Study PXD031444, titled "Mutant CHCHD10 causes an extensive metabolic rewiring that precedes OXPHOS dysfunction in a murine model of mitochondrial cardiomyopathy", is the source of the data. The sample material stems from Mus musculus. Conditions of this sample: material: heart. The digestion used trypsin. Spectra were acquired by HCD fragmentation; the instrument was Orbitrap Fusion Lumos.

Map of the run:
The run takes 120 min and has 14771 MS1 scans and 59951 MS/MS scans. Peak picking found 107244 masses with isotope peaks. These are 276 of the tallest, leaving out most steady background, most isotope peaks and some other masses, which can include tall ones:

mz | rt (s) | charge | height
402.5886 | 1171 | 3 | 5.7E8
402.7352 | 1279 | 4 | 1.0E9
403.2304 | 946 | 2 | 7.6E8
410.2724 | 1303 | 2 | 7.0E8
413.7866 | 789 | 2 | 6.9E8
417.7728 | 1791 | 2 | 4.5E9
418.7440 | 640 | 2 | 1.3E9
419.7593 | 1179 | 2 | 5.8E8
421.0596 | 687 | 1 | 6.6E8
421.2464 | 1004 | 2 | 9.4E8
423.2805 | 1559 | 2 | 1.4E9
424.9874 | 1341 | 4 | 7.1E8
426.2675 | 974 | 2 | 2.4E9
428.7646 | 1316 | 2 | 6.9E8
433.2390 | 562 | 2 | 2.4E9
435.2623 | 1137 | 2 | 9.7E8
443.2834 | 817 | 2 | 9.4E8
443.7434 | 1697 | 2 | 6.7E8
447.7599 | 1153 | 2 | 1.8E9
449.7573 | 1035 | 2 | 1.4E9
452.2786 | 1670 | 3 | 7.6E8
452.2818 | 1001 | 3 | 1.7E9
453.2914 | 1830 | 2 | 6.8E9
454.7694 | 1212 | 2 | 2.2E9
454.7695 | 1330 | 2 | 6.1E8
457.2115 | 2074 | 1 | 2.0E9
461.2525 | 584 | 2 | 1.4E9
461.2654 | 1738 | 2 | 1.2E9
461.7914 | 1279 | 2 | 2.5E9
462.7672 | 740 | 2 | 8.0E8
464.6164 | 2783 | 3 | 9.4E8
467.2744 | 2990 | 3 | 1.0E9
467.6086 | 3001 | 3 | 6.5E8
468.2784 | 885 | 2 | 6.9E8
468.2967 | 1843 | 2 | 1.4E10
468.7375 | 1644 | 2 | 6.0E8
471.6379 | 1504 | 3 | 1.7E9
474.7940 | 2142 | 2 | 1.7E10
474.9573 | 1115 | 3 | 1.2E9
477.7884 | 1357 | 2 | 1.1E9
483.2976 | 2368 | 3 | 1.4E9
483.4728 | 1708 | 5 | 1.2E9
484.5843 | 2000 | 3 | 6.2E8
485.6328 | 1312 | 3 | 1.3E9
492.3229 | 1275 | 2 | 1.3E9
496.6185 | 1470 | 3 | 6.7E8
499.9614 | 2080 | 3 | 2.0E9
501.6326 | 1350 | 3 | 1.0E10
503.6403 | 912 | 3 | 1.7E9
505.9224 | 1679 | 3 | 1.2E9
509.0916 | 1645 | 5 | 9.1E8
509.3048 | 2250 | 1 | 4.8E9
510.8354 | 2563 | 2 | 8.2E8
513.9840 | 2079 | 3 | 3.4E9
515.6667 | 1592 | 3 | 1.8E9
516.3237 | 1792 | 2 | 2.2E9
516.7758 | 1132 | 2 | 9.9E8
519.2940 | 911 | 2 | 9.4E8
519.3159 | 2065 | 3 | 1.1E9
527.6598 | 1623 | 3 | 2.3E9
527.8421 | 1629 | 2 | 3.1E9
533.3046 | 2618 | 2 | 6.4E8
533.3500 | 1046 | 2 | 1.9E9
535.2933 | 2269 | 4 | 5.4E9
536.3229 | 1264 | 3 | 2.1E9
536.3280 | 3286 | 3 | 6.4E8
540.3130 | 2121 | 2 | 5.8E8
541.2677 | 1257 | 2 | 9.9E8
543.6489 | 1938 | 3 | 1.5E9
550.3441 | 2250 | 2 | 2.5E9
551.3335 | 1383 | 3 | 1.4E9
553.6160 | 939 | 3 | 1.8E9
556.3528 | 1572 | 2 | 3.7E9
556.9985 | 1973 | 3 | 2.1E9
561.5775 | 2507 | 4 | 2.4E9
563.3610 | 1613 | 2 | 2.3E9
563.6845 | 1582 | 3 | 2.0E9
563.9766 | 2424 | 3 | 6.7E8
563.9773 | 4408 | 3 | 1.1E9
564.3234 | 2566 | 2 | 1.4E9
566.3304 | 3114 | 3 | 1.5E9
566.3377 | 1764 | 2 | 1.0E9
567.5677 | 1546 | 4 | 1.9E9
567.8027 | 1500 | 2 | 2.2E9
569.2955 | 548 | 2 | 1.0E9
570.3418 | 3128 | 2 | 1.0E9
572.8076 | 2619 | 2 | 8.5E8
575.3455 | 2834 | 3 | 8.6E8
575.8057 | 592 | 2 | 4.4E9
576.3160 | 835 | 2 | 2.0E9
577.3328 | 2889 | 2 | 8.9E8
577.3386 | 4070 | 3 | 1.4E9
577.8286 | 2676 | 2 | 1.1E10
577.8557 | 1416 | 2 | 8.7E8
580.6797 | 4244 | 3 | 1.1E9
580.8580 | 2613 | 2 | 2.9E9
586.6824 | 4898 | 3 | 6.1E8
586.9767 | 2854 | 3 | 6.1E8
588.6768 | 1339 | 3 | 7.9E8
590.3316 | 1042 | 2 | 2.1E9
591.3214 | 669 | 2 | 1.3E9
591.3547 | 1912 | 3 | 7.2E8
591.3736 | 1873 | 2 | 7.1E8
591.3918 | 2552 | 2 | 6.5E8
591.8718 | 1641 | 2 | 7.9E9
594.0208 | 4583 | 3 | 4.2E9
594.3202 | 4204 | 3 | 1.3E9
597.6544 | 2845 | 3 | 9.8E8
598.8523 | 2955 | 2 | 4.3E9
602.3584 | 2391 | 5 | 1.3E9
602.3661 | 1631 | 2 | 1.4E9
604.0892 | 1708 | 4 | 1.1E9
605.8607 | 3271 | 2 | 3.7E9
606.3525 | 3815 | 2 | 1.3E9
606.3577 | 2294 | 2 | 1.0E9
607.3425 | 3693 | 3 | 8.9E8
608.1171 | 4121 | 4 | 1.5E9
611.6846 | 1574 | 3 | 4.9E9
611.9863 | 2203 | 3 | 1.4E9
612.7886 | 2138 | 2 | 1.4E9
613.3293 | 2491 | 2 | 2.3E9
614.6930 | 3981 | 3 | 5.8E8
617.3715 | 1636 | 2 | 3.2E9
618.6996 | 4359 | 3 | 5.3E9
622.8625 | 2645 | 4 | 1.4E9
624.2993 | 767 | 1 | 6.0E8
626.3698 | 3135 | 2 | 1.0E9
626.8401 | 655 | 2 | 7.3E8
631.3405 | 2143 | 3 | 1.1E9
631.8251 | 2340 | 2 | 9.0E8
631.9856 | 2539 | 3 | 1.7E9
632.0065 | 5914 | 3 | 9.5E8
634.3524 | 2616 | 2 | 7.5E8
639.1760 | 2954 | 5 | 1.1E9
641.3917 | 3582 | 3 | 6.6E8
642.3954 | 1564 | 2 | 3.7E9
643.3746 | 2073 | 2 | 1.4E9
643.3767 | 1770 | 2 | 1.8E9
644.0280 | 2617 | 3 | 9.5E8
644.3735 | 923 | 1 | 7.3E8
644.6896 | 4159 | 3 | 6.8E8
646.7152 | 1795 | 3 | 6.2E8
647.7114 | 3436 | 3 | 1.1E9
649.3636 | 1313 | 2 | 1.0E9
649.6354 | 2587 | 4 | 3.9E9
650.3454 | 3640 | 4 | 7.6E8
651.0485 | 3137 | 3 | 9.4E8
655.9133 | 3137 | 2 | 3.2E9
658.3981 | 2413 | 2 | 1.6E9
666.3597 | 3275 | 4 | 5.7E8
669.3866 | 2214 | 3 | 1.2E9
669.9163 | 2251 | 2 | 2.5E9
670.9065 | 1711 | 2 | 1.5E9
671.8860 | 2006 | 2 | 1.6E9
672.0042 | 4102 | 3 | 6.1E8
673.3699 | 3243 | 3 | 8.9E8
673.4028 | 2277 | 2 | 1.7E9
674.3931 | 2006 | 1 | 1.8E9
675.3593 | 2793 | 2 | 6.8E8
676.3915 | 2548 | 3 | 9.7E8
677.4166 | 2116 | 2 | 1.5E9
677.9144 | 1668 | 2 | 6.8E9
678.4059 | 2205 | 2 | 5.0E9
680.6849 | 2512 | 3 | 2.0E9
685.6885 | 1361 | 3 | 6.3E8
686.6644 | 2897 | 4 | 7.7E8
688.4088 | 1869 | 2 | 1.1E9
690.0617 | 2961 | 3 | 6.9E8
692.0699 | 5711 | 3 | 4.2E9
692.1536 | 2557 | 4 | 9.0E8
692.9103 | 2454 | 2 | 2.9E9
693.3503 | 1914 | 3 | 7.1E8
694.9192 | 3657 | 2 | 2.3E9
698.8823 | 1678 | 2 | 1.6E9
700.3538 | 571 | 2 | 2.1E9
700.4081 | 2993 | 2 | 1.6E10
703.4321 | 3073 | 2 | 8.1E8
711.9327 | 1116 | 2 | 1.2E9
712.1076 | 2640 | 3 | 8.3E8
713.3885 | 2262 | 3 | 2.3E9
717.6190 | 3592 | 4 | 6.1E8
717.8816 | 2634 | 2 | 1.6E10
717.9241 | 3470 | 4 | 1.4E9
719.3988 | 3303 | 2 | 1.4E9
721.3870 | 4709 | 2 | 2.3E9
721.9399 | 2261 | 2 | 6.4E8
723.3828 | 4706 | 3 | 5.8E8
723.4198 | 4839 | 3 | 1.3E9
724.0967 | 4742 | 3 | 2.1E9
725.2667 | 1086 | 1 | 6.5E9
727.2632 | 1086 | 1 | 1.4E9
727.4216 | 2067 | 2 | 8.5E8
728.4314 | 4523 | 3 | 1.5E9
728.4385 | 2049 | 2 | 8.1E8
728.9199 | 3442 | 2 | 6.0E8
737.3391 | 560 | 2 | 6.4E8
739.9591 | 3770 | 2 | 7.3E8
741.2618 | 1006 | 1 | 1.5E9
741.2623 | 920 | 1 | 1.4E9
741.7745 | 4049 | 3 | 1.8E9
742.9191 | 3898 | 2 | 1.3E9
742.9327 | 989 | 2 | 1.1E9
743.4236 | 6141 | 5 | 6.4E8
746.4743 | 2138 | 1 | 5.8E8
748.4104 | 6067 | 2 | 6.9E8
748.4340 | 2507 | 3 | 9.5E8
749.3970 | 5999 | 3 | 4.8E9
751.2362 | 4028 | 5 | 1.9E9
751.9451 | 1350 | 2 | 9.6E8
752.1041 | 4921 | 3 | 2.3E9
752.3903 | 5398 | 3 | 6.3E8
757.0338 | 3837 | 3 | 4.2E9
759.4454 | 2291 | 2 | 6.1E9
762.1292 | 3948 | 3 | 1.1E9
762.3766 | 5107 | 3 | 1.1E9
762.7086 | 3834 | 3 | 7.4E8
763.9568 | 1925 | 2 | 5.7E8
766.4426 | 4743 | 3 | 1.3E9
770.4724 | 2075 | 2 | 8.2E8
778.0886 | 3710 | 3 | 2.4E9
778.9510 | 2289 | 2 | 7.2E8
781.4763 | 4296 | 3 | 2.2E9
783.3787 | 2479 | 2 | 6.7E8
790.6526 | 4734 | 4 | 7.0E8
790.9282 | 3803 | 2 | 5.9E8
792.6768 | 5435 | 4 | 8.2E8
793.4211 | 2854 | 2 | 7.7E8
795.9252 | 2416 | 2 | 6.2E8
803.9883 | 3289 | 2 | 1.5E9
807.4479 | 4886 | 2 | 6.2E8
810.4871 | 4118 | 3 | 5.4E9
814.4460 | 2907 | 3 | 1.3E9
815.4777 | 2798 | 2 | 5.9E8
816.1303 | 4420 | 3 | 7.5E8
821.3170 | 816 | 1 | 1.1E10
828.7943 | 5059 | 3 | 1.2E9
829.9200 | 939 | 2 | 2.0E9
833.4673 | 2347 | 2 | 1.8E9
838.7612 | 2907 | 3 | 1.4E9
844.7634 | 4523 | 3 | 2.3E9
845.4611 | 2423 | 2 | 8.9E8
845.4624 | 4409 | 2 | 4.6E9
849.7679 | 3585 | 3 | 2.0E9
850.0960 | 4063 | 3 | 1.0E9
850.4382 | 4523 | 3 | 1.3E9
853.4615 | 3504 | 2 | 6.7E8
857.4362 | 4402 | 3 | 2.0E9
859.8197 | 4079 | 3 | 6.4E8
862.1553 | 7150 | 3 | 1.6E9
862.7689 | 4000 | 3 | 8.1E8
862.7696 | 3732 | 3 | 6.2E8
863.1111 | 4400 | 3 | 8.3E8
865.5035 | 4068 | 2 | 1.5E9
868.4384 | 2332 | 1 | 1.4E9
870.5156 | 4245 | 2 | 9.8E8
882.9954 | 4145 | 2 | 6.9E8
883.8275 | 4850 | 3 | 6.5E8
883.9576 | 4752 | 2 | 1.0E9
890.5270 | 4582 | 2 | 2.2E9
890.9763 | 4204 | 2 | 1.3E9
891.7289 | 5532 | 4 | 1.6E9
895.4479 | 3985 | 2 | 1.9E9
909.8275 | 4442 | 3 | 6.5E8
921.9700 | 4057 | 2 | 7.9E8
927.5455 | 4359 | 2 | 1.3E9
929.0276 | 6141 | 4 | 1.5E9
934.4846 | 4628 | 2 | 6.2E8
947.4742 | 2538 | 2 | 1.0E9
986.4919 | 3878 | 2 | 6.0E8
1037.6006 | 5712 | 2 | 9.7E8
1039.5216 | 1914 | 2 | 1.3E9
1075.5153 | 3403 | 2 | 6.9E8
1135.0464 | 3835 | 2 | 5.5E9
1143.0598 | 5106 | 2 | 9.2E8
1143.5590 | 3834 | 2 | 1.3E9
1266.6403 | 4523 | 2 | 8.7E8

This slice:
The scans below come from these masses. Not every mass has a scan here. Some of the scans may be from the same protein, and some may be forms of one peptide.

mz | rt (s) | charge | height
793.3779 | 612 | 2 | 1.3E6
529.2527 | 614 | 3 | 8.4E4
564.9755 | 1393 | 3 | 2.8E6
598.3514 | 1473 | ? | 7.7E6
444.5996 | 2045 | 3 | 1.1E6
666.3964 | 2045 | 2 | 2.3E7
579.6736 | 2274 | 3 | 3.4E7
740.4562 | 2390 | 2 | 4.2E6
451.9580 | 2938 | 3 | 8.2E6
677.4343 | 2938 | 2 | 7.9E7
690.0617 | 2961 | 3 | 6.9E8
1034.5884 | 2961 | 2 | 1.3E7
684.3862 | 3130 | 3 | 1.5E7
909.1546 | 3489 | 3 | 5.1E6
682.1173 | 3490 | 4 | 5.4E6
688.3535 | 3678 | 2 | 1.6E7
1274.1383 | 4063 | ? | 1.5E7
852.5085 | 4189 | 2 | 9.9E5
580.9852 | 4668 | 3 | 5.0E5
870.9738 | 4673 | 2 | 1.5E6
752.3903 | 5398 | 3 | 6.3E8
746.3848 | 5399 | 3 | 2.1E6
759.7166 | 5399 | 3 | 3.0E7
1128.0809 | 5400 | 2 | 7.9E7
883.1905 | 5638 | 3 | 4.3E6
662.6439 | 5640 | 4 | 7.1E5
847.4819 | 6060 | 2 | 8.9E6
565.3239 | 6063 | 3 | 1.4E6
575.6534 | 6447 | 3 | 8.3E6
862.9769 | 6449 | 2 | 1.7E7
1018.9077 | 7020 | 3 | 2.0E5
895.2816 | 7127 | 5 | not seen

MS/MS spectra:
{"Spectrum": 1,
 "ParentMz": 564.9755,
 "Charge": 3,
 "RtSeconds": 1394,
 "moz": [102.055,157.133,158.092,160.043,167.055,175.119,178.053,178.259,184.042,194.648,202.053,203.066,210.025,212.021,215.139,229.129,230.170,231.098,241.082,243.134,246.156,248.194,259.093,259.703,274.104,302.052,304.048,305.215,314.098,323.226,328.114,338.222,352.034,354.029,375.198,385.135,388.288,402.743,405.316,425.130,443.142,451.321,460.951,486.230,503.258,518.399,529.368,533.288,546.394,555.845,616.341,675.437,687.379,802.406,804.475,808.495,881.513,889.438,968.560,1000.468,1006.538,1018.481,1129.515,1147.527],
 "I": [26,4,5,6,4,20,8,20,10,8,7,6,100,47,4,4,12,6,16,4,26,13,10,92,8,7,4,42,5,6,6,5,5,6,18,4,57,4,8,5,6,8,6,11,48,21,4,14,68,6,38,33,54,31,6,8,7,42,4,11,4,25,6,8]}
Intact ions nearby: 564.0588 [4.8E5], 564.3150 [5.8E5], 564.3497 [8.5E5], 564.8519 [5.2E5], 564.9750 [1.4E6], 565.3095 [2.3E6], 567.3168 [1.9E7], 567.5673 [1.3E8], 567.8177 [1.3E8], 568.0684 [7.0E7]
Fragment matches:
- b2, 546.394
- y6, 687.379
- y4, 503.258
- y8, 889.438
- cleaved tag, 305.215
- y5, 616.341
- b3, 675.437
- y7, 802.406
- y2, 246.156
- imm E, 102.055
- y9, 1018.481
- a2, 518.399
- y1, 175.119
- y3, 375.198
- internal EE-H2O, 241.082
- y9-H2O, 1000.468
- y4-NH3, 486.230
- internal EE, 259.093
- internal SDA, 274.104
- y10, 1147.527
- a1, 405.316
- b4, 804.475
- y10-H2O, 1129.515
- internal EE-CO, 231.098
- internal SD, 203.066
- b3++, 338.222
- y1-NH3, 158.092
- internal LE, 243.134
- b2-NH3, 529.368
- b6, 1006.538
- b4++, 402.743
- y2-NH3, 229.129
- internal LE-CO, 215.139
Best match: K(+304.21)LEESDALQEAR [0.85] / (+304.21)-KLEESDALQEAR [0.10]

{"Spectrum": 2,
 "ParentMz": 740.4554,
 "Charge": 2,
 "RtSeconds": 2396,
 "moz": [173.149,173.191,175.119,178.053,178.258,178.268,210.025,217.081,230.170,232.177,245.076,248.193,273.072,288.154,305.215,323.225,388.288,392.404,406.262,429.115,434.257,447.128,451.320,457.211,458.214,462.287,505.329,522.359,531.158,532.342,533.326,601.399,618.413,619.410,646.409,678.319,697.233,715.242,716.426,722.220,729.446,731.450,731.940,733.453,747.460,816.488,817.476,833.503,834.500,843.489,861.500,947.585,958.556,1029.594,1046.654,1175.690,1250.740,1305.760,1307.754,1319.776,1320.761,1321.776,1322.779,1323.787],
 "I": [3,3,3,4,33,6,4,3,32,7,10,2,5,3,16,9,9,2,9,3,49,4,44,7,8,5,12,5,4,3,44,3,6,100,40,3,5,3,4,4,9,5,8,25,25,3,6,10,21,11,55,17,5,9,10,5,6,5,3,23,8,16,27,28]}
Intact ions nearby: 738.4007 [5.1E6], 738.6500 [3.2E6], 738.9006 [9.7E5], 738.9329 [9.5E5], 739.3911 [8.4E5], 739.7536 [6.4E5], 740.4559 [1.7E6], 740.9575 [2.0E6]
Fragment matches:
- y3, 619.410
- b5, 861.500
- b1, 434.257
- y1, 451.320
- b2, 533.326
- b3, 646.409
- y4, 733.453
- b4, 747.460
- y5, 834.500
- y6, 947.585
- cleaved tag, 305.215
- a2, 505.329
- b5-H2O, 843.489
- a5, 833.503
- y7, 1046.654
- b7, 1029.594
- a1, 406.262
- b4-H2O, 729.446
- p-NH3++, 731.940
- a3, 618.413
- y5-NH3, 817.476
- b6, 958.556
- y2, 522.359
- p-H2O++, 731.450
- y4-NH3, 716.426
- y5-H2O, 816.488
- y3-H2O, 601.399
Best match: (+304.21)-EVLTNPAK(+304.21) [0.99]

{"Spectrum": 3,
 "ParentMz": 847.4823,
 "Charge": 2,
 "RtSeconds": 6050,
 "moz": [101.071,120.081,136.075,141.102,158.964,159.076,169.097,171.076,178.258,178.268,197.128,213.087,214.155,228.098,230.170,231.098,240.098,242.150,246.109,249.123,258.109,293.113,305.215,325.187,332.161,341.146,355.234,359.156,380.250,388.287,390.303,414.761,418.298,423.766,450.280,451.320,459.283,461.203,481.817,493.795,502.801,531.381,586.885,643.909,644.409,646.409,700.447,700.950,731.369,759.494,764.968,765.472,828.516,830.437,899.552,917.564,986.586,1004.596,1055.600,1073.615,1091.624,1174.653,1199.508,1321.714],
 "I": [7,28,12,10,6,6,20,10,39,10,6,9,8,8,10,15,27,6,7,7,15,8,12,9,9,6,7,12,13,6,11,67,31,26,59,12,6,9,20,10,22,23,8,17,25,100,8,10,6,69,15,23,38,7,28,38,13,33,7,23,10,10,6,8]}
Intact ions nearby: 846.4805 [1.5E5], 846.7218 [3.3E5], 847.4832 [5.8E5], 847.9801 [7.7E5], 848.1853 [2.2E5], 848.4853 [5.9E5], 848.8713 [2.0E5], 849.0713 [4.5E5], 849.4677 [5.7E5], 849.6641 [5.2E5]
Fragment matches:
- b3, 646.409
- b4, 759.494
- b5-H2O, 828.516
- b6, 917.564
- b7, 1004.596
- b1, 418.298
- b6-H2O, 899.552
- b2, 531.381
- b8-H2O, 1073.615
- b7-H2O, 986.586
- internal TEQ, 359.156
- cleaved tag, 305.215
- a1, 390.303
- b9-H2O, 1174.653
- b8, 1091.624
- b10, 1321.714
- internal SAS-H2O, 228.098
- imm Q, 101.071
- internal SAS, 246.109
- y3-H2O, 355.234
- internal TEQ-H2O, 341.146
Best match: (+304.21)-LLDISASSTEQIL [0.99]

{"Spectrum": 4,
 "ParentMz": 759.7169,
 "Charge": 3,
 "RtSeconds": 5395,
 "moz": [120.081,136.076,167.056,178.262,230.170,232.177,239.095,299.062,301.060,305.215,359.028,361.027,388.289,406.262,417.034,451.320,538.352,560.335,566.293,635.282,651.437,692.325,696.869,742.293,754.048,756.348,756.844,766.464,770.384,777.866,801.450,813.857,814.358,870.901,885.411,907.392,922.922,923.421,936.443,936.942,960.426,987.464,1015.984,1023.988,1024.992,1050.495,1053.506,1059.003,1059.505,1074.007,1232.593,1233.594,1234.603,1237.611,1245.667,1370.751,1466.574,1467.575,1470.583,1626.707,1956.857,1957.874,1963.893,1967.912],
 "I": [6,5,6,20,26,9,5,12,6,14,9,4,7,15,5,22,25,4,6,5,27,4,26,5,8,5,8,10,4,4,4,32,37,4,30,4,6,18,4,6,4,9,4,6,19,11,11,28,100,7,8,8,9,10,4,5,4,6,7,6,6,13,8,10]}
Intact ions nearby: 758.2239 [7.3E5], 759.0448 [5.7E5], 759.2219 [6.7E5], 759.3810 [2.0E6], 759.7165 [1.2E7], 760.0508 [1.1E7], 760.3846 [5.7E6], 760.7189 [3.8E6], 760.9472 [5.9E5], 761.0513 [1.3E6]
Fragment matches:
- b5, 885.411
- y3, 651.437
- y10++, 696.869
- y2, 538.352
- y1, 451.320
- b1, 406.262
- cleaved tag, 305.215
- y4, 766.464
- p-NH3+++, 754.048
- b12, 1626.707
- y14++ 13C, 936.942
- b2, 566.293
- imm F, 120.081
- b4, 770.384
- y14++, 936.443
- y9, 1245.667
Best match: (+304.21)-TC(+57.02)GFDFSGALEDISK(+304.21) + a sodium ion in place of a proton (+21.982 Da) (site open) [0.90]

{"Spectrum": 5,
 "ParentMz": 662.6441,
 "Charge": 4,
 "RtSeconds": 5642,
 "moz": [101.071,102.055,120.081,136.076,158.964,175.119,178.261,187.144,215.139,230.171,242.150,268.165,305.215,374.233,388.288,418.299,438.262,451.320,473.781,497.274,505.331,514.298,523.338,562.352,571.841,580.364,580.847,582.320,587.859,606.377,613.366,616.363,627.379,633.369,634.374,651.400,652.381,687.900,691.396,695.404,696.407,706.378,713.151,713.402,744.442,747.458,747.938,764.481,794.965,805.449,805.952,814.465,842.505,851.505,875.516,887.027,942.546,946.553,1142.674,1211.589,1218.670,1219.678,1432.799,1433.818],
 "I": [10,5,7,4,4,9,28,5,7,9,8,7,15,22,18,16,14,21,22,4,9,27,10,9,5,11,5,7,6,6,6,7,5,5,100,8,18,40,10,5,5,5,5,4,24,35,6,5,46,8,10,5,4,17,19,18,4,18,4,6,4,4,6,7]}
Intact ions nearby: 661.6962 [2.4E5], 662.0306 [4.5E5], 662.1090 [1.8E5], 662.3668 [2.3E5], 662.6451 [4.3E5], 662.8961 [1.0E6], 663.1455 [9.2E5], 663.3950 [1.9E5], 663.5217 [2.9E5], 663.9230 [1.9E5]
Fragment matches:
- b3, 634.374
- y11++, 794.965
- y9++, 687.900
- b4, 747.458
- y4, 514.298
- y10++, 744.442
- b5, 875.516
- b6, 946.553
- y8++, 652.381
- y13++, 887.027
- y12++, 851.505
- b1, 418.299
- cleaved tag, 305.215
- internal EEK(+304.21), 691.396
- imm Q, 101.071
- y6++, 523.338
- y1, 175.119
- b2, 505.331
- internal EK(+304.21), 562.352
- internal IQ, 242.150
- b3-H2O, 616.363
- internal LT, 215.139
- y5, 613.366
- a3, 606.377
- y7++, 587.859
- imm E, 102.055
- internal LT-CO, 187.144
- y14-NH3++, 942.546
- b8-H2O, 1142.674
- y4-NH3, 497.274
- y12-H2O++, 842.505
Best match: (+304.21)-LSEIQALTLAEEK(+304.21)VPLER [0.99]

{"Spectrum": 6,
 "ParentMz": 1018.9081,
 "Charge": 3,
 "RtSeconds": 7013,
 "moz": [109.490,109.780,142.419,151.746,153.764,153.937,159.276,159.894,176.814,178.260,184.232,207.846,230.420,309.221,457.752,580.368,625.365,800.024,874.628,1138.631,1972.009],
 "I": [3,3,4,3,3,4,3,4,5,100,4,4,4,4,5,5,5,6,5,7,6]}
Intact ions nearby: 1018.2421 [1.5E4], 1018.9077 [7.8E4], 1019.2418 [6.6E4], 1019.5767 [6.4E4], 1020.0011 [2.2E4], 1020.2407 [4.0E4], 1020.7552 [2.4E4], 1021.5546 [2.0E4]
Fragment matches: no assignments
Best match: none found

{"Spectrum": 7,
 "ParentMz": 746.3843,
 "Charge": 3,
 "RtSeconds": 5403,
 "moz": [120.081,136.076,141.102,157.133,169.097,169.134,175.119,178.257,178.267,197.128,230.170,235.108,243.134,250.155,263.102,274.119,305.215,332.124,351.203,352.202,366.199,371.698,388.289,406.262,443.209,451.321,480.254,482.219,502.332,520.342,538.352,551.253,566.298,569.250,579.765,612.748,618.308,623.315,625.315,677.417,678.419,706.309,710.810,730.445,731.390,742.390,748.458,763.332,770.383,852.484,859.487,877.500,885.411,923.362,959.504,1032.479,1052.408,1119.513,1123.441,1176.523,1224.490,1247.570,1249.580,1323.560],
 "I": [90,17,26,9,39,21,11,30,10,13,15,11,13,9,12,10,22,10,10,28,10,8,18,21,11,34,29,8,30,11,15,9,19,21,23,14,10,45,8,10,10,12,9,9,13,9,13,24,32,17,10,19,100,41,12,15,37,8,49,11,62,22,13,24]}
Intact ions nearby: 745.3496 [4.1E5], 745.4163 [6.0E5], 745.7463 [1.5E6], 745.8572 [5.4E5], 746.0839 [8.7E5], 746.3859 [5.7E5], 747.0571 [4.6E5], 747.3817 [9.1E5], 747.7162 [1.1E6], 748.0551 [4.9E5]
Relative to scan 4, the neutral mass is about 40.00 Da lighter. Recurring here: that scan's b1, b2, b4, b5, y1 and y2.
Fragment matches:
- b5, 885.411
- imm F, 120.081
- b3, 623.315
- y1, 451.321
- b4, 770.383
- b9, 1247.570
- cleaved tag, 305.215
- b1, 406.262
- b2, 566.298
- y5, 877.500
- y2, 538.352
- b6, 1032.479
- y4, 748.458
- y2-H2O, 520.342
- b8, 1176.523
- y5-H2O, 859.487
- a4, 742.390
- y4-H2O, 730.445
- b7, 1119.513
Best match: (+304.21)-TC(+57.02)GFDFSGALED(-18.01)ISK(+304.21) [0.80] / (+304.21)-TC(+57.02)GFDFSGALEDIS(-18.01)K(+304.21) [0.05]

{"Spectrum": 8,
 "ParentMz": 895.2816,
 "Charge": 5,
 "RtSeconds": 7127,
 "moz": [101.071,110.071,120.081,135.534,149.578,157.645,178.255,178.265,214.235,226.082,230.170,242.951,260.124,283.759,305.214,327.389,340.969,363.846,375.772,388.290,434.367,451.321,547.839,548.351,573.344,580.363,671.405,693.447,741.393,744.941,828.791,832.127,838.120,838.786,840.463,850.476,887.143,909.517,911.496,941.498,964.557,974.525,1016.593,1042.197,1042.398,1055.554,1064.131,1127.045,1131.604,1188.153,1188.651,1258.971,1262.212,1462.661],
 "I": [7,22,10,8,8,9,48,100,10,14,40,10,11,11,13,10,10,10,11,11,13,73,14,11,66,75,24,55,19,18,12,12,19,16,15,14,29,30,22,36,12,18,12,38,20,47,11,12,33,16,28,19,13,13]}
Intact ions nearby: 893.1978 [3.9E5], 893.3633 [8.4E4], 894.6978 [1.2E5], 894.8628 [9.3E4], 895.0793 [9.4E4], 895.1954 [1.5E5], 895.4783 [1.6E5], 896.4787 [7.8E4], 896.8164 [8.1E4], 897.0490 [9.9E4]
Fragment matches:
- y2, 580.363
- y1, 451.321
- b5++, 573.344
- y3, 693.447
- b22+++, 1055.554
- b19+++, 941.498
- b15++, 1131.604
- b11++, 909.517
- b18+++, 887.143
- b16++ 13C, 1188.651
- b7++, 671.405
- imm H, 110.071
- b17+++, 838.120
- b8++, 744.941
- b20+++, 974.525
- b16++, 1188.153
- cleaved tag, 305.214
- b13++, 1016.593
- internal TGT, 260.124
- imm F, 120.081
- imm Q, 101.071
Best match: (+304.21)-SASYK(+304.21)PVFVTEITDDLHFYVQDVETGTQLEK(+304.21) [0.99]

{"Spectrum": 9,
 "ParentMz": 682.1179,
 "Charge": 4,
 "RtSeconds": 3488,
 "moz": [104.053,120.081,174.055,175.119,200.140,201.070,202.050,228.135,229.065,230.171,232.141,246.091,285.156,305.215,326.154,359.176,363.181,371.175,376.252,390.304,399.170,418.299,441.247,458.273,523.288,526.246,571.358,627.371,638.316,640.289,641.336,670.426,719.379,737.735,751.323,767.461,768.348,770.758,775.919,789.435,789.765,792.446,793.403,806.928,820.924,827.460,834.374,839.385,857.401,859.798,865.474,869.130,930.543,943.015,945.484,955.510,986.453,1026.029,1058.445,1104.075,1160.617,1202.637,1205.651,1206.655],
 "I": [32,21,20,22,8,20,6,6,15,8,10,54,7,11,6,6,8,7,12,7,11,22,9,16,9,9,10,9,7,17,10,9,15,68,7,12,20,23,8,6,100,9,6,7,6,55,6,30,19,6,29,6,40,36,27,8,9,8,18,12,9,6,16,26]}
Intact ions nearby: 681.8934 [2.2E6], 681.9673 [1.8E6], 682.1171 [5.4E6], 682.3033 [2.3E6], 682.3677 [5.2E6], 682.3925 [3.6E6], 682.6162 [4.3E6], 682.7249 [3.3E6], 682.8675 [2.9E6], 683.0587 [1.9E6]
Fragment matches:
- y19+++, 789.765
- y17+++, 737.735
- y20+++, 827.460
- b2, 246.091
- y8, 930.543
- imm M, 104.053
- y21+++, 865.474
- y18+++, 770.758
- y1, 175.119
- y4, 458.273
- b2-NH3, 229.065
- y11++, 767.461
- cleaved tag, 305.215
- b4-NH3, 399.170
- y5, 571.358
- y4-NH3, 441.247
- y6, 670.426
- internal NL-CO, 200.140
- internal NLG, 285.156
- internal NL, 228.135
- b3, 359.176
Best match: MNLGVGAYRDDNGK(+304.21)PYVLPSVR [0.99]

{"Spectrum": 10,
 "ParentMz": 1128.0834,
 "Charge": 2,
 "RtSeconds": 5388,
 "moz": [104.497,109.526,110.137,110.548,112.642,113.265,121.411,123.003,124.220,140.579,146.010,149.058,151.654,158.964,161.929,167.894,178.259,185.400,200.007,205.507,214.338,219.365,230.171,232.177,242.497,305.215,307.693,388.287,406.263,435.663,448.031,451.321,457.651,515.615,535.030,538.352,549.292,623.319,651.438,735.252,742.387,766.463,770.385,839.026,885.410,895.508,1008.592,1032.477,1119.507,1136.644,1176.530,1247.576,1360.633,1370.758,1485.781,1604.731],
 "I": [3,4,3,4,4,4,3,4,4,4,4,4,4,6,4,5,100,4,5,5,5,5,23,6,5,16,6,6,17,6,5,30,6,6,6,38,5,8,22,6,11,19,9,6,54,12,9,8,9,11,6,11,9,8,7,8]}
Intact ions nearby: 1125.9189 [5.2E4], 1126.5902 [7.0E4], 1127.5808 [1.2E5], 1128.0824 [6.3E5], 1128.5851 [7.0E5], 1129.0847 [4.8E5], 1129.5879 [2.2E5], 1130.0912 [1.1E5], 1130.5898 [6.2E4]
Compared with scan 4, this peptide measures about 21.98 Da lighter. The peaks in common include that scan's b1, b4, b5, y1, y2, y3 and y4. Shifted by that mass: that scan's b12 to 1604.731.
Fragment matches:
- b5, 885.410
- y2, 538.352
- y1, 451.321
- y3, 651.438
- y4, 766.463
- b1, 406.263
- cleaved tag, 305.215
- y5, 895.508
- b9, 1247.576
- a4, 742.387
- y8, 1136.644
- b7, 1119.507
- y6, 1008.592
- b4, 770.385
- b12, 1604.731
- b6, 1032.477
- y10, 1370.758
- b3, 623.319
- y11, 1485.781
- b8, 1176.530
Best match: (+304.21)-TC(+57.02)GFDFSGALEDISK(+304.21) [0.99]

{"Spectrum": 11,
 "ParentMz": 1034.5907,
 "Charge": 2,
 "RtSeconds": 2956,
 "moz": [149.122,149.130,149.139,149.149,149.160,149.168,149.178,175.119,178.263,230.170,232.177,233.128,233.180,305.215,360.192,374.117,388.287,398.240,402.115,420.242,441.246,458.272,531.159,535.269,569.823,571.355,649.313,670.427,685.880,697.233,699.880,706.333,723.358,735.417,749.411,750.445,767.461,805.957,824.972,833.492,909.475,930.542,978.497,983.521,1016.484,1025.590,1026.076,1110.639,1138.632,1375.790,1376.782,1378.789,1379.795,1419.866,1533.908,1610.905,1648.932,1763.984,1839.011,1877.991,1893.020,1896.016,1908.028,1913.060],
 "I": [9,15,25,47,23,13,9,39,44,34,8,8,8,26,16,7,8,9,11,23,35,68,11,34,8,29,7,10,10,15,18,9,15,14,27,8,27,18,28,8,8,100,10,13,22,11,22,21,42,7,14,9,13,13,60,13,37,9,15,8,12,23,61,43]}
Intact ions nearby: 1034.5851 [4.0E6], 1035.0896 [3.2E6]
Compared with scan 9, this peptide measures about 657.28 Da lighter. Recurring here: that scan's y1, y4, y5, y6, y8 and y11++.
Fragment matches:
- y8, 930.542
- y4, 458.272
- y11, 1533.908
- b5, 1138.632
- y1, 175.119
- y12, 1648.932
- y4-NH3, 441.246
- b2, 535.269
- y5, 571.355
- y12++, 824.972
- b8++, 749.411
- y11++, 767.461
- cleaved tag, 305.215
- b1, 420.242
- p-NH3++, 1026.076
- a5, 1110.639
- b7++, 699.880
- b9++, 805.957
- internal PYV, 360.192
- y10, 1419.866
- b9, 1610.905
- p-H2O++, 1025.590
- y6, 670.427
- b4, 706.333
- y7, 833.492
- internal GK(+304.21)PY, 750.445
- b3, 649.313
Best match: (+304.21)-DDNGK(+304.21)PYVLPSVR [0.99]

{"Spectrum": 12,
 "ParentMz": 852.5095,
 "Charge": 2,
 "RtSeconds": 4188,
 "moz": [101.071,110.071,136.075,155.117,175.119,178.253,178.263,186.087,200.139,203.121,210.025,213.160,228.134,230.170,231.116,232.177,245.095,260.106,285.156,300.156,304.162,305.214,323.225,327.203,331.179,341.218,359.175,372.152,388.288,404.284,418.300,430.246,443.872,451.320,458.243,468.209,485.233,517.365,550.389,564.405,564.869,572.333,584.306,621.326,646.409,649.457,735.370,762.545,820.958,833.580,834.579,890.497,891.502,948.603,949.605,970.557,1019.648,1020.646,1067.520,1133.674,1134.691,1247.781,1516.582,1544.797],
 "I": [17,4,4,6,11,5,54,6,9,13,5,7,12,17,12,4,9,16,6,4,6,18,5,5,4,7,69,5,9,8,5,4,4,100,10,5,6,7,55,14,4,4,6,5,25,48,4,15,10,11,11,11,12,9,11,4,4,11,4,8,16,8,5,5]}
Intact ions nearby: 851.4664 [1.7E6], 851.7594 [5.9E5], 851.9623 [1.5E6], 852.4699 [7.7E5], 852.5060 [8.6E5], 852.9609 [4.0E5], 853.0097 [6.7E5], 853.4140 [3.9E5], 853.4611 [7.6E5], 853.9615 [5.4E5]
Fragment matches:
- y1, 451.320
- b3, 359.175
- y2, 550.389
- y3, 649.457
- cleaved tag, 305.214
- imm Q, 101.071
- internal MQ, 260.106
- y4, 762.545
- a2, 203.121
- b2, 231.116
- internal QV, 228.134
- y5 13C, 834.579
- y5, 833.580
- y6 13C, 949.605
- b4, 458.243
- y6, 948.603
- internal QV-CO, 200.139
- internal QVL, 341.218
- internal VL, 213.160
- internal NA, 186.087
- internal NADA, 372.152
- internal VLN, 327.203
- y7, 1019.648
- internal DAI, 300.156
- a4, 430.246
- a3, 331.179
Best match: VMQVLNADAIVVK(+304.21) [0.99]

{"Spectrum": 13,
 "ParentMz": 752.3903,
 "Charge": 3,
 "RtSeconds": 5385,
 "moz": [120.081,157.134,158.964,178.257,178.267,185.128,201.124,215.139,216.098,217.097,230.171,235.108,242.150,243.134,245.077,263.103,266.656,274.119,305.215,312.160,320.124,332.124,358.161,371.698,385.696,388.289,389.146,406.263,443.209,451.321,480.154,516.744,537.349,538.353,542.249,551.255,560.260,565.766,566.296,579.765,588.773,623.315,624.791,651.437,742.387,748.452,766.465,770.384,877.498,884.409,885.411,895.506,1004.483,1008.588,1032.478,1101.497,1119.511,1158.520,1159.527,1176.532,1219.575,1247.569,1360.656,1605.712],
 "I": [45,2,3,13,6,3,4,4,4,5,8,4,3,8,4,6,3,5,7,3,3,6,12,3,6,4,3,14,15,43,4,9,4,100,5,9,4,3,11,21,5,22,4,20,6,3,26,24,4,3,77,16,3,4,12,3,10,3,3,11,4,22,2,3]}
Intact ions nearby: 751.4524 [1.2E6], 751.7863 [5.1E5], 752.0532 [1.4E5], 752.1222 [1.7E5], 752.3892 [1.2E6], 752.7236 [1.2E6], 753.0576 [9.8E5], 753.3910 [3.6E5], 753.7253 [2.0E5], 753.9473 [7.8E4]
Same neutral mass as scan 10, at another charge and at about the same time. Recurring here: scan 10's b8, b9, y1, y2, y3, y4, y5 and y6.
Fragment matches:
- y2, 538.353
- b5, 885.411
- imm F, 120.081
- y1, 451.321
- y4, 766.465
- b4, 770.384
- b9, 1247.569
- b3, 623.315
- y3, 651.437
- y5, 895.506
- b1, 406.263
- b6, 1032.478
- internal LED, 358.161
- b8, 1176.532
- b2, 566.296
- b7, 1119.511
- internal LE, 243.134
- cleaved tag, 305.215
- a4, 742.387
- internal FD, 263.103
- internal FS-H2O, 217.097
- internal ED, 245.077
- a9, 1219.575
- internal FS, 235.108
- y6, 1008.588
- internal SGA, 216.098
- y5-H2O, 877.498
- internal C(+57.02)GFD, 480.154
- internal IS, 201.124
- internal LE-CO, 215.139
- internal GFD, 320.124
- a6, 1004.483
- y4-H2O, 748.452
- internal GAL, 242.150
- b8-H2O 13C, 1159.527
- b8-H2O, 1158.520
- b7-H2O, 1101.497
- internal AL, 185.128
- b10, 1360.656
- internal AL-CO, 157.134
Best match: (+304.21)-TC(+57.02)GFDFSGALEDISK(+304.21) [0.99]

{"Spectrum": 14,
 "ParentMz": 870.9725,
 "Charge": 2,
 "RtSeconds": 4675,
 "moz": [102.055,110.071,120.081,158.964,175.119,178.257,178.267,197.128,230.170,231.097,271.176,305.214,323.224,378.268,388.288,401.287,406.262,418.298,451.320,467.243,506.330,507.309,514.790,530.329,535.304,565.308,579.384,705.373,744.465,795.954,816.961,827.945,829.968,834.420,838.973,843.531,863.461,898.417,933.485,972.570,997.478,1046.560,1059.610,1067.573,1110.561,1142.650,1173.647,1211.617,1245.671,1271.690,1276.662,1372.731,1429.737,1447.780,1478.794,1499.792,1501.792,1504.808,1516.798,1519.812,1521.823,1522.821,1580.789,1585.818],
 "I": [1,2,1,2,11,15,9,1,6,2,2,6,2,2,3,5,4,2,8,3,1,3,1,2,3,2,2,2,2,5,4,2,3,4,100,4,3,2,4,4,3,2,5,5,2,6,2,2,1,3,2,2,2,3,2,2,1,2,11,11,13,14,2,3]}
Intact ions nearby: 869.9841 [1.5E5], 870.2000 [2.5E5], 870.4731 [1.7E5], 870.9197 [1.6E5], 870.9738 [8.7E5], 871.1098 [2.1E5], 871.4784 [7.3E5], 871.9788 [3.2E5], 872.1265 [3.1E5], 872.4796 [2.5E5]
Fragment matches:
- p-CH4SO++, 838.973
- y1, 175.119
- cleaved tag, 305.214
- y9, 1059.610
- y3, 401.287
- y7, 843.531
- b5-CH4SO, 834.420
- b1, 406.262
- y8, 972.570
- b6-CH4SO, 933.485
- b2, 535.304
- y11-CH4SO, 1271.690
- a2, 507.309
- b6, 997.478
- y2-NH3, 271.176
- b5, 898.417
- y6, 744.465
- y4, 530.329
- a1, 378.268
- b4-CH4SO, 705.373
- b9-CH4SO, 1276.662
- b8, 1211.617
- b7, 1110.561
- imm E, 102.055
Best match: (+304.21)-TEM(+15.99)SEVLTEILR [0.99]

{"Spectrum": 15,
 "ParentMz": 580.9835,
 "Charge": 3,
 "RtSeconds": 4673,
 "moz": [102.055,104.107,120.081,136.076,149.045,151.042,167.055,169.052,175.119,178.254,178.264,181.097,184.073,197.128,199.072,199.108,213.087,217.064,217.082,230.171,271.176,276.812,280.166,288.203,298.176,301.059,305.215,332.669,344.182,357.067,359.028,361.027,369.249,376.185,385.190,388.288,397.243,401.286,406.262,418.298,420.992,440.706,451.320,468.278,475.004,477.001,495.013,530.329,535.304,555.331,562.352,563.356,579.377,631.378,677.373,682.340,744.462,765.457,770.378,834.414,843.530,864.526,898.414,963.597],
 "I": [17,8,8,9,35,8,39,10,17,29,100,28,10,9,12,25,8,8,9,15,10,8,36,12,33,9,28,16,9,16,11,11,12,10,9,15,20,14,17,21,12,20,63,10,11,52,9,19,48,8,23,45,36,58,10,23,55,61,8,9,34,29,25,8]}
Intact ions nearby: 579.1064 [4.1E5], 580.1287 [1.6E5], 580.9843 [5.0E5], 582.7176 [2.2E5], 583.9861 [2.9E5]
The same neutral mass as scan 14, at another charge and at about the same time. The peaks in common include scan 14's b1, b2, b5, y1, y3, y4, y6 and y7.
Fragment matches:
- y5, 631.378
- y6, 744.462
- b2, 535.304
- y7, 843.530
- cleaved tag, 305.215
- b5, 898.414
- b3, 682.340
- y4, 530.329
- b1, 406.262
- imm E, 102.055
- y1, 175.119
- y3, 401.286
- y2, 288.203
- y2-NH3, 271.176
- internal LTE, 344.182
- b5-CH4SO, 834.414
Best match: (+304.21)-TEM(+15.99)SEVLTEILR [0.99]

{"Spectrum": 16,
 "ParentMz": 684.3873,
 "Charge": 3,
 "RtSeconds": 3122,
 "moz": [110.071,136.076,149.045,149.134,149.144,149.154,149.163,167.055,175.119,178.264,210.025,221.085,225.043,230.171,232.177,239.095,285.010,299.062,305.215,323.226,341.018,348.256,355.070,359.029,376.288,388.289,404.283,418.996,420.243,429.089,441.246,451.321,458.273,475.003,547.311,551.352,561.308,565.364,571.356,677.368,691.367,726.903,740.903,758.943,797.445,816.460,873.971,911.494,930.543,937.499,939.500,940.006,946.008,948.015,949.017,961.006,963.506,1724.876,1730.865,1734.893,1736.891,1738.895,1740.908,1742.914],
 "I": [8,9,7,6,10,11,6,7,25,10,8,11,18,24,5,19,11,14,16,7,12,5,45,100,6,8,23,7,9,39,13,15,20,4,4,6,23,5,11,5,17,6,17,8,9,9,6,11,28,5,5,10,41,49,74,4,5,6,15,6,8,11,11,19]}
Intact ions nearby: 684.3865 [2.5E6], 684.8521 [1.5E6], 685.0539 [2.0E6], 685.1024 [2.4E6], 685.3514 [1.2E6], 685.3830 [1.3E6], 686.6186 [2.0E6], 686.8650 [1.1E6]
Relative to scan 11, this peptide measures about 17.03 Da lighter. The peaks in common include that scan's b1, y1, y4, y5 and y8. Shifted by that mass, divided by the ion's charge: scan 11's b7++ to 691.367, b8++ to 740.903, b9++ to 797.445, y11++ to 758.943, y12++ to 816.460.
Fragment matches:
- y8, 930.543
- y1, 175.119
- b5++, 561.308
- y4, 458.273
- b7++, 691.367
- b8++, 740.903
- cleaved tag, 305.215
- y4-NH3, 441.246
- y5, 571.356
- b9++, 797.445
- imm Y, 136.076
- y12++, 816.460
- b1, 420.243
- y11++, 758.943
Best match: (+304.21)-DDN(-17.03)GK(+304.21)PYVLPSVR [0.75]

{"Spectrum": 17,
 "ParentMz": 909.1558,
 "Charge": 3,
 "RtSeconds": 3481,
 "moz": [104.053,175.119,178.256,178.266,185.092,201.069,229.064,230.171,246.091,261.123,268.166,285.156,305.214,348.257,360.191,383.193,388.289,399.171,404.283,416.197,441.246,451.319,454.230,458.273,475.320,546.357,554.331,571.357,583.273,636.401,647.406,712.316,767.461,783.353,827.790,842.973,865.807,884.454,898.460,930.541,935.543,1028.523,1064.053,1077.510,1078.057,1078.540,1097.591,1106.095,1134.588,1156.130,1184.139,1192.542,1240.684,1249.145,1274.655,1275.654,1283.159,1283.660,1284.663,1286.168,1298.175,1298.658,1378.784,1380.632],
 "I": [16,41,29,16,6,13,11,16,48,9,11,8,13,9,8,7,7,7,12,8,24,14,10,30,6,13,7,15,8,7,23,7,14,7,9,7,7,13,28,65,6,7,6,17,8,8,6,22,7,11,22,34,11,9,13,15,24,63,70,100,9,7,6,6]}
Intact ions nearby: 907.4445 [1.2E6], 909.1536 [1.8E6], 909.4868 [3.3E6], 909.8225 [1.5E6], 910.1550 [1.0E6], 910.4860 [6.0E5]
Same neutral mass as scan 9, at another charge and at about the same time. Shared peaks include that scan's b2, y1, y4, y5, y8 and y11++.
Fragment matches:
- y8, 930.541
- b2, 246.091
- y1, 175.119
- b11, 1192.542
- y4, 458.273
- b14++, 898.460
- y4-NH3, 441.246
- y19++, 1184.139
- y17++, 1106.095
- b10, 1077.510
- imm M, 104.053
- y5, 571.357
- y11++, 767.461
- cleaved tag, 305.214
- y20++, 1240.684
- b2-NH3, 229.064
- internal PY, 261.123
- b17++, 1078.057
- internal PYV, 360.191
- internal NLG, 285.156
- b4, 416.197
- b18++, 1134.588
- y5-NH3, 554.331
- b4-NH3, 399.171
- b16++, 1028.523
- internal PS, 185.092
- y17-NH3++, 1097.591
Best match: MNLGVGAYRDDNGK(+304.21)PYVLPSVR [0.99]

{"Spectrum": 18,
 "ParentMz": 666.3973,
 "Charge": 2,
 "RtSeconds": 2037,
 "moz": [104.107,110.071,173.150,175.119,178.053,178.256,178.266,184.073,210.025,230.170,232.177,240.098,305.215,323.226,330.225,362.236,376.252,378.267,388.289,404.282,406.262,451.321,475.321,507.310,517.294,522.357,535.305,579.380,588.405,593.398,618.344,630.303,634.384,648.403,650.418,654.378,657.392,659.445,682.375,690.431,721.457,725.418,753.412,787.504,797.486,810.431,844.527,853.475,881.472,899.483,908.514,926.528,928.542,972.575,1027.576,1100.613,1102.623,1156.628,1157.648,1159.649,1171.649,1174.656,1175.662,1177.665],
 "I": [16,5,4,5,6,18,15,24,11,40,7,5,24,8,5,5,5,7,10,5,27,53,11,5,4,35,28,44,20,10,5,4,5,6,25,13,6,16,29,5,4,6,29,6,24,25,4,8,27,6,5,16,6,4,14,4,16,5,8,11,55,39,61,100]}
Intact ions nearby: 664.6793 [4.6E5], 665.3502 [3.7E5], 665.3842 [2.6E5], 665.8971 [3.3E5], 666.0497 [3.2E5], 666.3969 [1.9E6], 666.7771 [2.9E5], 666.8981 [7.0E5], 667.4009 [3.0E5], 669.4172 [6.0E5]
Fragment matches:
- y1, 451.321
- y3, 579.380
- y2, 522.357
- b4, 753.412
- b3, 682.375
- b2, 535.305
- b6, 881.472
- b1, 406.262
- b5, 810.431
- y4, 650.418
- y5, 797.486
- cleaved tag, 305.215
- y6, 926.528
- a3, 654.378
- a6, 853.475
- a1, 378.267
- a4, 725.418
- p-H2O++, 657.392
- a2, 507.310
- y6-H2O, 908.514
- b2-H2O, 517.294
Best match: (+304.21)-TEFAGAK(+304.21) [0.99]

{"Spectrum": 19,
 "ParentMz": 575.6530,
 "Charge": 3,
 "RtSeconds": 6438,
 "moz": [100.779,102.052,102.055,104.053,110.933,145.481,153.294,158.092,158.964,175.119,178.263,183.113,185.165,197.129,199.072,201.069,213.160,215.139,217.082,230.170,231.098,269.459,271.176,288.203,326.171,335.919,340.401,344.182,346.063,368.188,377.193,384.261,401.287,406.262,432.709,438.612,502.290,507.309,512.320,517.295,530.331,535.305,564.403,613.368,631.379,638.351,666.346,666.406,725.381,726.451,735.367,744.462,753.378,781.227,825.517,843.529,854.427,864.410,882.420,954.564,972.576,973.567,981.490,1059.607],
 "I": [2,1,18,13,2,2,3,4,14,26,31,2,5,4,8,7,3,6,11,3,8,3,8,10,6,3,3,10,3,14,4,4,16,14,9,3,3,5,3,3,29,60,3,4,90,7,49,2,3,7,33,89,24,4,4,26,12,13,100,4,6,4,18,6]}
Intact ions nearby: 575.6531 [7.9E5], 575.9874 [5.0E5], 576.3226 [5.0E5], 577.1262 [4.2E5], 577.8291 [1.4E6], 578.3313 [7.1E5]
Against scan 15, this peptide measures about 15.99 Da lighter. Shared peaks include that scan's b2, y1, y2, y3, y4, y5, y6 and y7. Moved by the same mass: that scan's b3 to 666.346, b5 to 882.420.
Fragment matches:
- b5, 882.420
- y5, 631.379
- y6, 744.462
- b2, 535.305
- b3, 666.346
- b4-H2O, 735.367
- y4, 530.331
- y7, 843.529
- y1, 175.119
- b4, 753.378
- b6, 981.490
- imm E, 102.055
- y3, 401.287
- b1, 406.262
- b5-H2O, 864.410
- imm M, 104.053
- a5, 854.427
- internal SE, 217.082
- internal LTE, 344.182
- y2, 288.203
- internal SE-H2O, 199.072
- y2-NH3, 271.176
- internal TE, 231.098
- y6-H2O, 726.451
- a3, 638.351
- internal LTE-H2O, 326.171
- y9, 1059.607
- y8, 972.576
- internal LT, 215.139
- internal VL-CO, 185.165
- a2, 507.309
- internal LT-H2O, 197.129
- y7-H2O, 825.517
- y8-H2O, 954.564
- y5-H2O, 613.368
- y3-NH3, 384.261
- y1-NH3, 158.092
- y4-H2O, 512.320
- a4, 725.381
- b2-H2O, 517.295
- internal VL, 213.160
Best match: (+304.21)-TEMSEVLTEILR [0.99]

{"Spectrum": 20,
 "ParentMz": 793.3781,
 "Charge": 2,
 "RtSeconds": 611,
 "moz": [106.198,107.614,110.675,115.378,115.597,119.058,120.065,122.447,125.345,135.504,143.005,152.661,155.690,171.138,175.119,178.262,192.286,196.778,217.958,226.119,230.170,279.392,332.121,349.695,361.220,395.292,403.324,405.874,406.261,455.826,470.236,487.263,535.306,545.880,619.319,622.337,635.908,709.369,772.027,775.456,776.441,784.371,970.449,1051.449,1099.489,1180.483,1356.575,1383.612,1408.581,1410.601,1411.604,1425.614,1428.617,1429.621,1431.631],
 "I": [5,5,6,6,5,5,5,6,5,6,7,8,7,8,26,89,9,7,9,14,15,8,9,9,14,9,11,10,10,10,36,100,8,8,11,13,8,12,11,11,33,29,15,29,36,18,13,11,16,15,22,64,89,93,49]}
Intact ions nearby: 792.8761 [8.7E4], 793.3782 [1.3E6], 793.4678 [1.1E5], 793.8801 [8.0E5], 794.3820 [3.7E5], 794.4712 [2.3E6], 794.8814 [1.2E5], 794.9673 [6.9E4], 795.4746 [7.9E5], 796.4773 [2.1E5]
Fragment matches:
- y4, 487.263
- y4-NH3, 470.236
- b7, 1099.489
- y9, 1051.449
- p-H2O++, 784.371
- y1, 175.119
- y10, 1180.483
- b6, 970.449
- b3, 622.337
- b4, 709.369
- b1, 406.261
- b2, 535.306
Best match: (+304.21)-TESSTC(+57.02)EPQSR [0.99]

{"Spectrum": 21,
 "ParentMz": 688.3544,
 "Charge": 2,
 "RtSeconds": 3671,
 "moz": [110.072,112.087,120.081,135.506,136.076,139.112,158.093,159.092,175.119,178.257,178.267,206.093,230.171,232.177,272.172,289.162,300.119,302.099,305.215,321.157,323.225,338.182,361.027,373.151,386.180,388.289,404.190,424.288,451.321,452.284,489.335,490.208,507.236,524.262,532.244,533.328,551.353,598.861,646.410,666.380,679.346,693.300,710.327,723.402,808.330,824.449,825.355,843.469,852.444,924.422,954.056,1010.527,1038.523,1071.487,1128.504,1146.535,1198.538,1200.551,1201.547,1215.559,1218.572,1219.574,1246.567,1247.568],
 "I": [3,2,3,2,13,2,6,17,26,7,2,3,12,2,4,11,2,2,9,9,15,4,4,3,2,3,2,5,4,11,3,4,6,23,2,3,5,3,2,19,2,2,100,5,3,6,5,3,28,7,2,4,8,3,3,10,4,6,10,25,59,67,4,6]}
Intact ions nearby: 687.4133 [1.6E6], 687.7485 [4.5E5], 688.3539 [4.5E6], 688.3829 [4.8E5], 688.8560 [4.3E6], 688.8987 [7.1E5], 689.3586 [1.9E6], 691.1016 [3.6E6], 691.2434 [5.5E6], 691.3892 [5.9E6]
Fragment matches:
- y5, 710.327
- b5, 852.444
- y1, 175.119
- y3, 524.262
- b3, 666.380
- imm W, 159.092
- imm Y, 136.076
- b1, 452.284
- cleaved tag, 305.215
- y2-NH3, 321.157
- b6, 1038.523
- y7, 924.422
- a5, 824.449
- y3-NH3, 507.236
- y1-NH3, 158.093
- b2, 551.353
- y6, 825.355
- b4, 723.402
- a1, 424.288
- y2, 338.182
- a6, 1010.527
- y6-NH3, 808.330
- internal GEW, 373.151
- imm F, 120.081
- p-H2O++, 679.346
- y5-NH3, 693.300
- imm R-NH3, 112.087
- internal DGE, 302.099
Best match: (+304.21)-FVDGEWYR [0.99]

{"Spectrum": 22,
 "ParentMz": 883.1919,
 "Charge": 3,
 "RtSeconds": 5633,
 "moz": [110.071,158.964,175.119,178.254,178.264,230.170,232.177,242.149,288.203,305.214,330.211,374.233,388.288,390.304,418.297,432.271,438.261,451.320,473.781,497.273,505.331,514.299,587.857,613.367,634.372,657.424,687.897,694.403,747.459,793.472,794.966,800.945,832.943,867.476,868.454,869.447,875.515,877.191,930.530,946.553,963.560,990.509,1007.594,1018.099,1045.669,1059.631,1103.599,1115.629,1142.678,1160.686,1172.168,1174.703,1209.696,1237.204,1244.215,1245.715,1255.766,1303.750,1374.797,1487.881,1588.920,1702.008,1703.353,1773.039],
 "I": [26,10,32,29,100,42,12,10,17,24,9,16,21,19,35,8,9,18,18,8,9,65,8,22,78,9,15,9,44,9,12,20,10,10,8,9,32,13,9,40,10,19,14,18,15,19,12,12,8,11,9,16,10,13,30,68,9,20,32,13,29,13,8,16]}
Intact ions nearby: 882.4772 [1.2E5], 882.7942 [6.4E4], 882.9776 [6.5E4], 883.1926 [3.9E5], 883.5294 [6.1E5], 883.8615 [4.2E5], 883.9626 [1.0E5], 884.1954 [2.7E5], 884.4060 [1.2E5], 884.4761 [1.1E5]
Same neutral mass as scan 5, in a different charge state and at about the same time. The peaks in common include scan 5's b5, b6, y1, y4, y5, y7++, y9++ and y11++.
Fragment matches:
- b3, 634.372
- y4, 514.299
- b4, 747.459
- b6, 946.553
- b1, 418.297
- y1, 175.119
- y9, 1374.797
- b5, 875.515
- y11, 1588.920
- cleaved tag, 305.214
- y5, 613.367
- y8, 1303.750
- b7, 1059.631
- a1, 390.304
- b13++, 1018.099
- y7, 1174.703
- y13, 1773.039
- y6, 1045.669
- y9++, 687.897
- y15++, 1007.594
- y12, 1702.008
- y10, 1487.881
- p-H2O+++, 877.191
- y17++, 1115.629
- y11++, 794.966
- b8, 1160.686
- internal IQ, 242.149
- b9-H2O, 1255.766
- b2, 505.331
- y4-NH3, 497.273
- y7++, 587.857
- b8-H2O, 1142.678
Best match: (+304.21)-LSEIQALTLAEEK(+304.21)VPLER [0.99]

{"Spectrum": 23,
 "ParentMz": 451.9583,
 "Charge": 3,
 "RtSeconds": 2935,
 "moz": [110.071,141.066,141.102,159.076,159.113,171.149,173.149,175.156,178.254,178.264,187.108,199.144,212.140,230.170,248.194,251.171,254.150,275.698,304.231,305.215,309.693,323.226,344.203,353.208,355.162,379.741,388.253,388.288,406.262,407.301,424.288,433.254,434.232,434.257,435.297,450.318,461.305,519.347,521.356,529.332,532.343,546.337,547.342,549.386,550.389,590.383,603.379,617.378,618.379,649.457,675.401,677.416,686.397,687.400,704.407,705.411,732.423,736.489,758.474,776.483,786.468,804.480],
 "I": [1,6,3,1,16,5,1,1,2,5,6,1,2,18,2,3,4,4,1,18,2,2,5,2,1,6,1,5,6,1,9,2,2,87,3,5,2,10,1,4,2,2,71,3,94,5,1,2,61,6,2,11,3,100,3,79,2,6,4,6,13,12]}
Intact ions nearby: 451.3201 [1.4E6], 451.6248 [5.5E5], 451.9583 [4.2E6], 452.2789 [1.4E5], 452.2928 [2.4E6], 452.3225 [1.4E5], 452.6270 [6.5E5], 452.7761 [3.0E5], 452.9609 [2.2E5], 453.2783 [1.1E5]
Fragment matches:
- b4-H2O, 687.400
- y2, 550.389
- b1, 434.257
- b4, 705.411
- b2, 547.342
- b3, 618.379
- cleaved tag, 305.215
- internal SV-CO, 159.113
- b5-H2O, 786.468
- b5, 804.480
- a4, 677.416
- a2, 519.347
- a1, 406.262
- y3, 649.457
- a5, 776.483
- internal AS-H2O, 141.066
- internal SV, 187.108
- y4, 736.489
- internal VV-CO, 171.149
- a3, 590.383
- b2-H2O, 529.332
- y2++, 275.698
- internal VV, 199.144
- internal AS, 159.076
Best match: (+304.21)-EIASVVK(+304.21) [0.99]

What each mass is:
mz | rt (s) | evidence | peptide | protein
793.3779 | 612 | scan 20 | (+304.21)-TESSTC(+57.02)EPQSR | Fam114a2
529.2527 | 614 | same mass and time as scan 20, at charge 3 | (+304.21)-TESSTC(+57.02)EPQSR | Fam114a2
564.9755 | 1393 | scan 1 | K(+304.21)LEESDALQEAR (site uncertain) | Timm44
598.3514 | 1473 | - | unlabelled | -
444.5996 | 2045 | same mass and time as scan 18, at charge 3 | (+304.21)-TEFAGAK(+304.21) | Timm44
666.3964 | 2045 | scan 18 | (+304.21)-TEFAGAK(+304.21) | Timm44
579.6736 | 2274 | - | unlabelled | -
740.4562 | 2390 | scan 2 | (+304.21)-EVLTNPAK(+304.21) | Ndufaf7
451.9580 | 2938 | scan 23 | (+304.21)-EIASVVK(+304.21) | Got2
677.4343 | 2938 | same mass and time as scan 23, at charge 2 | (+304.21)-EIASVVK(+304.21) | Got2
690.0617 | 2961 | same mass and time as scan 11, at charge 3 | (+304.21)-DDNGK(+304.21)PYVLPSVR | Got2
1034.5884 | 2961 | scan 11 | (+304.21)-DDNGK(+304.21)PYVLPSVR | Got2
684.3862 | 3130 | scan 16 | (+304.21)-DDN(-17.03)GK(+304.21)PYVLPSVR (uncertain) | Got2, if the peptide is right
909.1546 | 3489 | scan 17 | MNLGVGAYRDDNGK(+304.21)PYVLPSVR | Got2
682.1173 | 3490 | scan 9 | MNLGVGAYRDDNGK(+304.21)PYVLPSVR | Got2
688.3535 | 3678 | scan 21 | (+304.21)-FVDGEWYR | Snd1
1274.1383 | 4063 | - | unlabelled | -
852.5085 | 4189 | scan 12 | VMQVLNADAIVVK(+304.21) | Snd1
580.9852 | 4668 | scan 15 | (+304.21)-TEM(+15.99)SEVLTEILR | Timm44
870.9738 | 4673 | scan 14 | (+304.21)-TEM(+15.99)SEVLTEILR | Timm44
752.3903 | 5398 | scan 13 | (+304.21)-TC(+57.02)GFDFSGALEDISK(+304.21) | Got2
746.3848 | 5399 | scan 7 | (+304.21)-TC(+57.02)GFDFSGALED(-18.01)ISK(+304.21) (site uncertain) | Got2
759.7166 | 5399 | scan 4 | (+304.21)-TC(+57.02)GFDFSGALEDISK(+304.21) + a sodium ion in place of a proton (+21.982 Da) (site open) | Got2
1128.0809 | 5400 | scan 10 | (+304.21)-TC(+57.02)GFDFSGALEDISK(+304.21) | Got2
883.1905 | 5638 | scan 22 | (+304.21)-LSEIQALTLAEEK(+304.21)VPLER | Ndufaf7
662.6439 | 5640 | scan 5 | (+304.21)-LSEIQALTLAEEK(+304.21)VPLER | Ndufaf7
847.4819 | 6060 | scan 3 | (+304.21)-LLDISASSTEQIL | Timm44
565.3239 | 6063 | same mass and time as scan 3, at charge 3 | (+304.21)-LLDISASSTEQIL | Timm44
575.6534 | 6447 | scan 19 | (+304.21)-TEMSEVLTEILR | Timm44
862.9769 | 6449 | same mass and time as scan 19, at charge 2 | (+304.21)-TEMSEVLTEILR | Timm44
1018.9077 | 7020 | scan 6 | unlabelled | -
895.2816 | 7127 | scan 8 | (+304.21)-SASYK(+304.21)PVFVTEITDDLHFYVQDVETGTQLEK(+304.21) | Snd1

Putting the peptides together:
- Scans 1, 3, 14, 15, 18 and 19: 4 peptides of Mitochondrial import inner membrane translocase subunit TIM44 (Timm44, O35857). These scans cover residues 90-101, 211-217, 294-305 and 440-452 of its 452 residues.
- Scans 2, 5 and 22: 2 peptides of Protein arginine methyltransferase NDUFAF7, mitochondrial (Ndufaf7, Q9CWG8). These scans cover residues 60-67 and 156-173 of its 436 residues.
- Scans 4, 7, 9, 10, 11, 13, 17 and 23: 4 peptides of Aspartate aminotransferase, mitochondrial (Got2, P05202). These scans cover residues 60-81, 186-200 and 228-234 of its 430 residues. Scan 16 may belong here too.
- Scans 8, 12 and 21: 3 peptides of Staphylococcal nuclease domain-containing protein 1 (Snd1, Q78PY7). These scans cover residues 347-359, 679-709 and 740-747 of its 910 residues.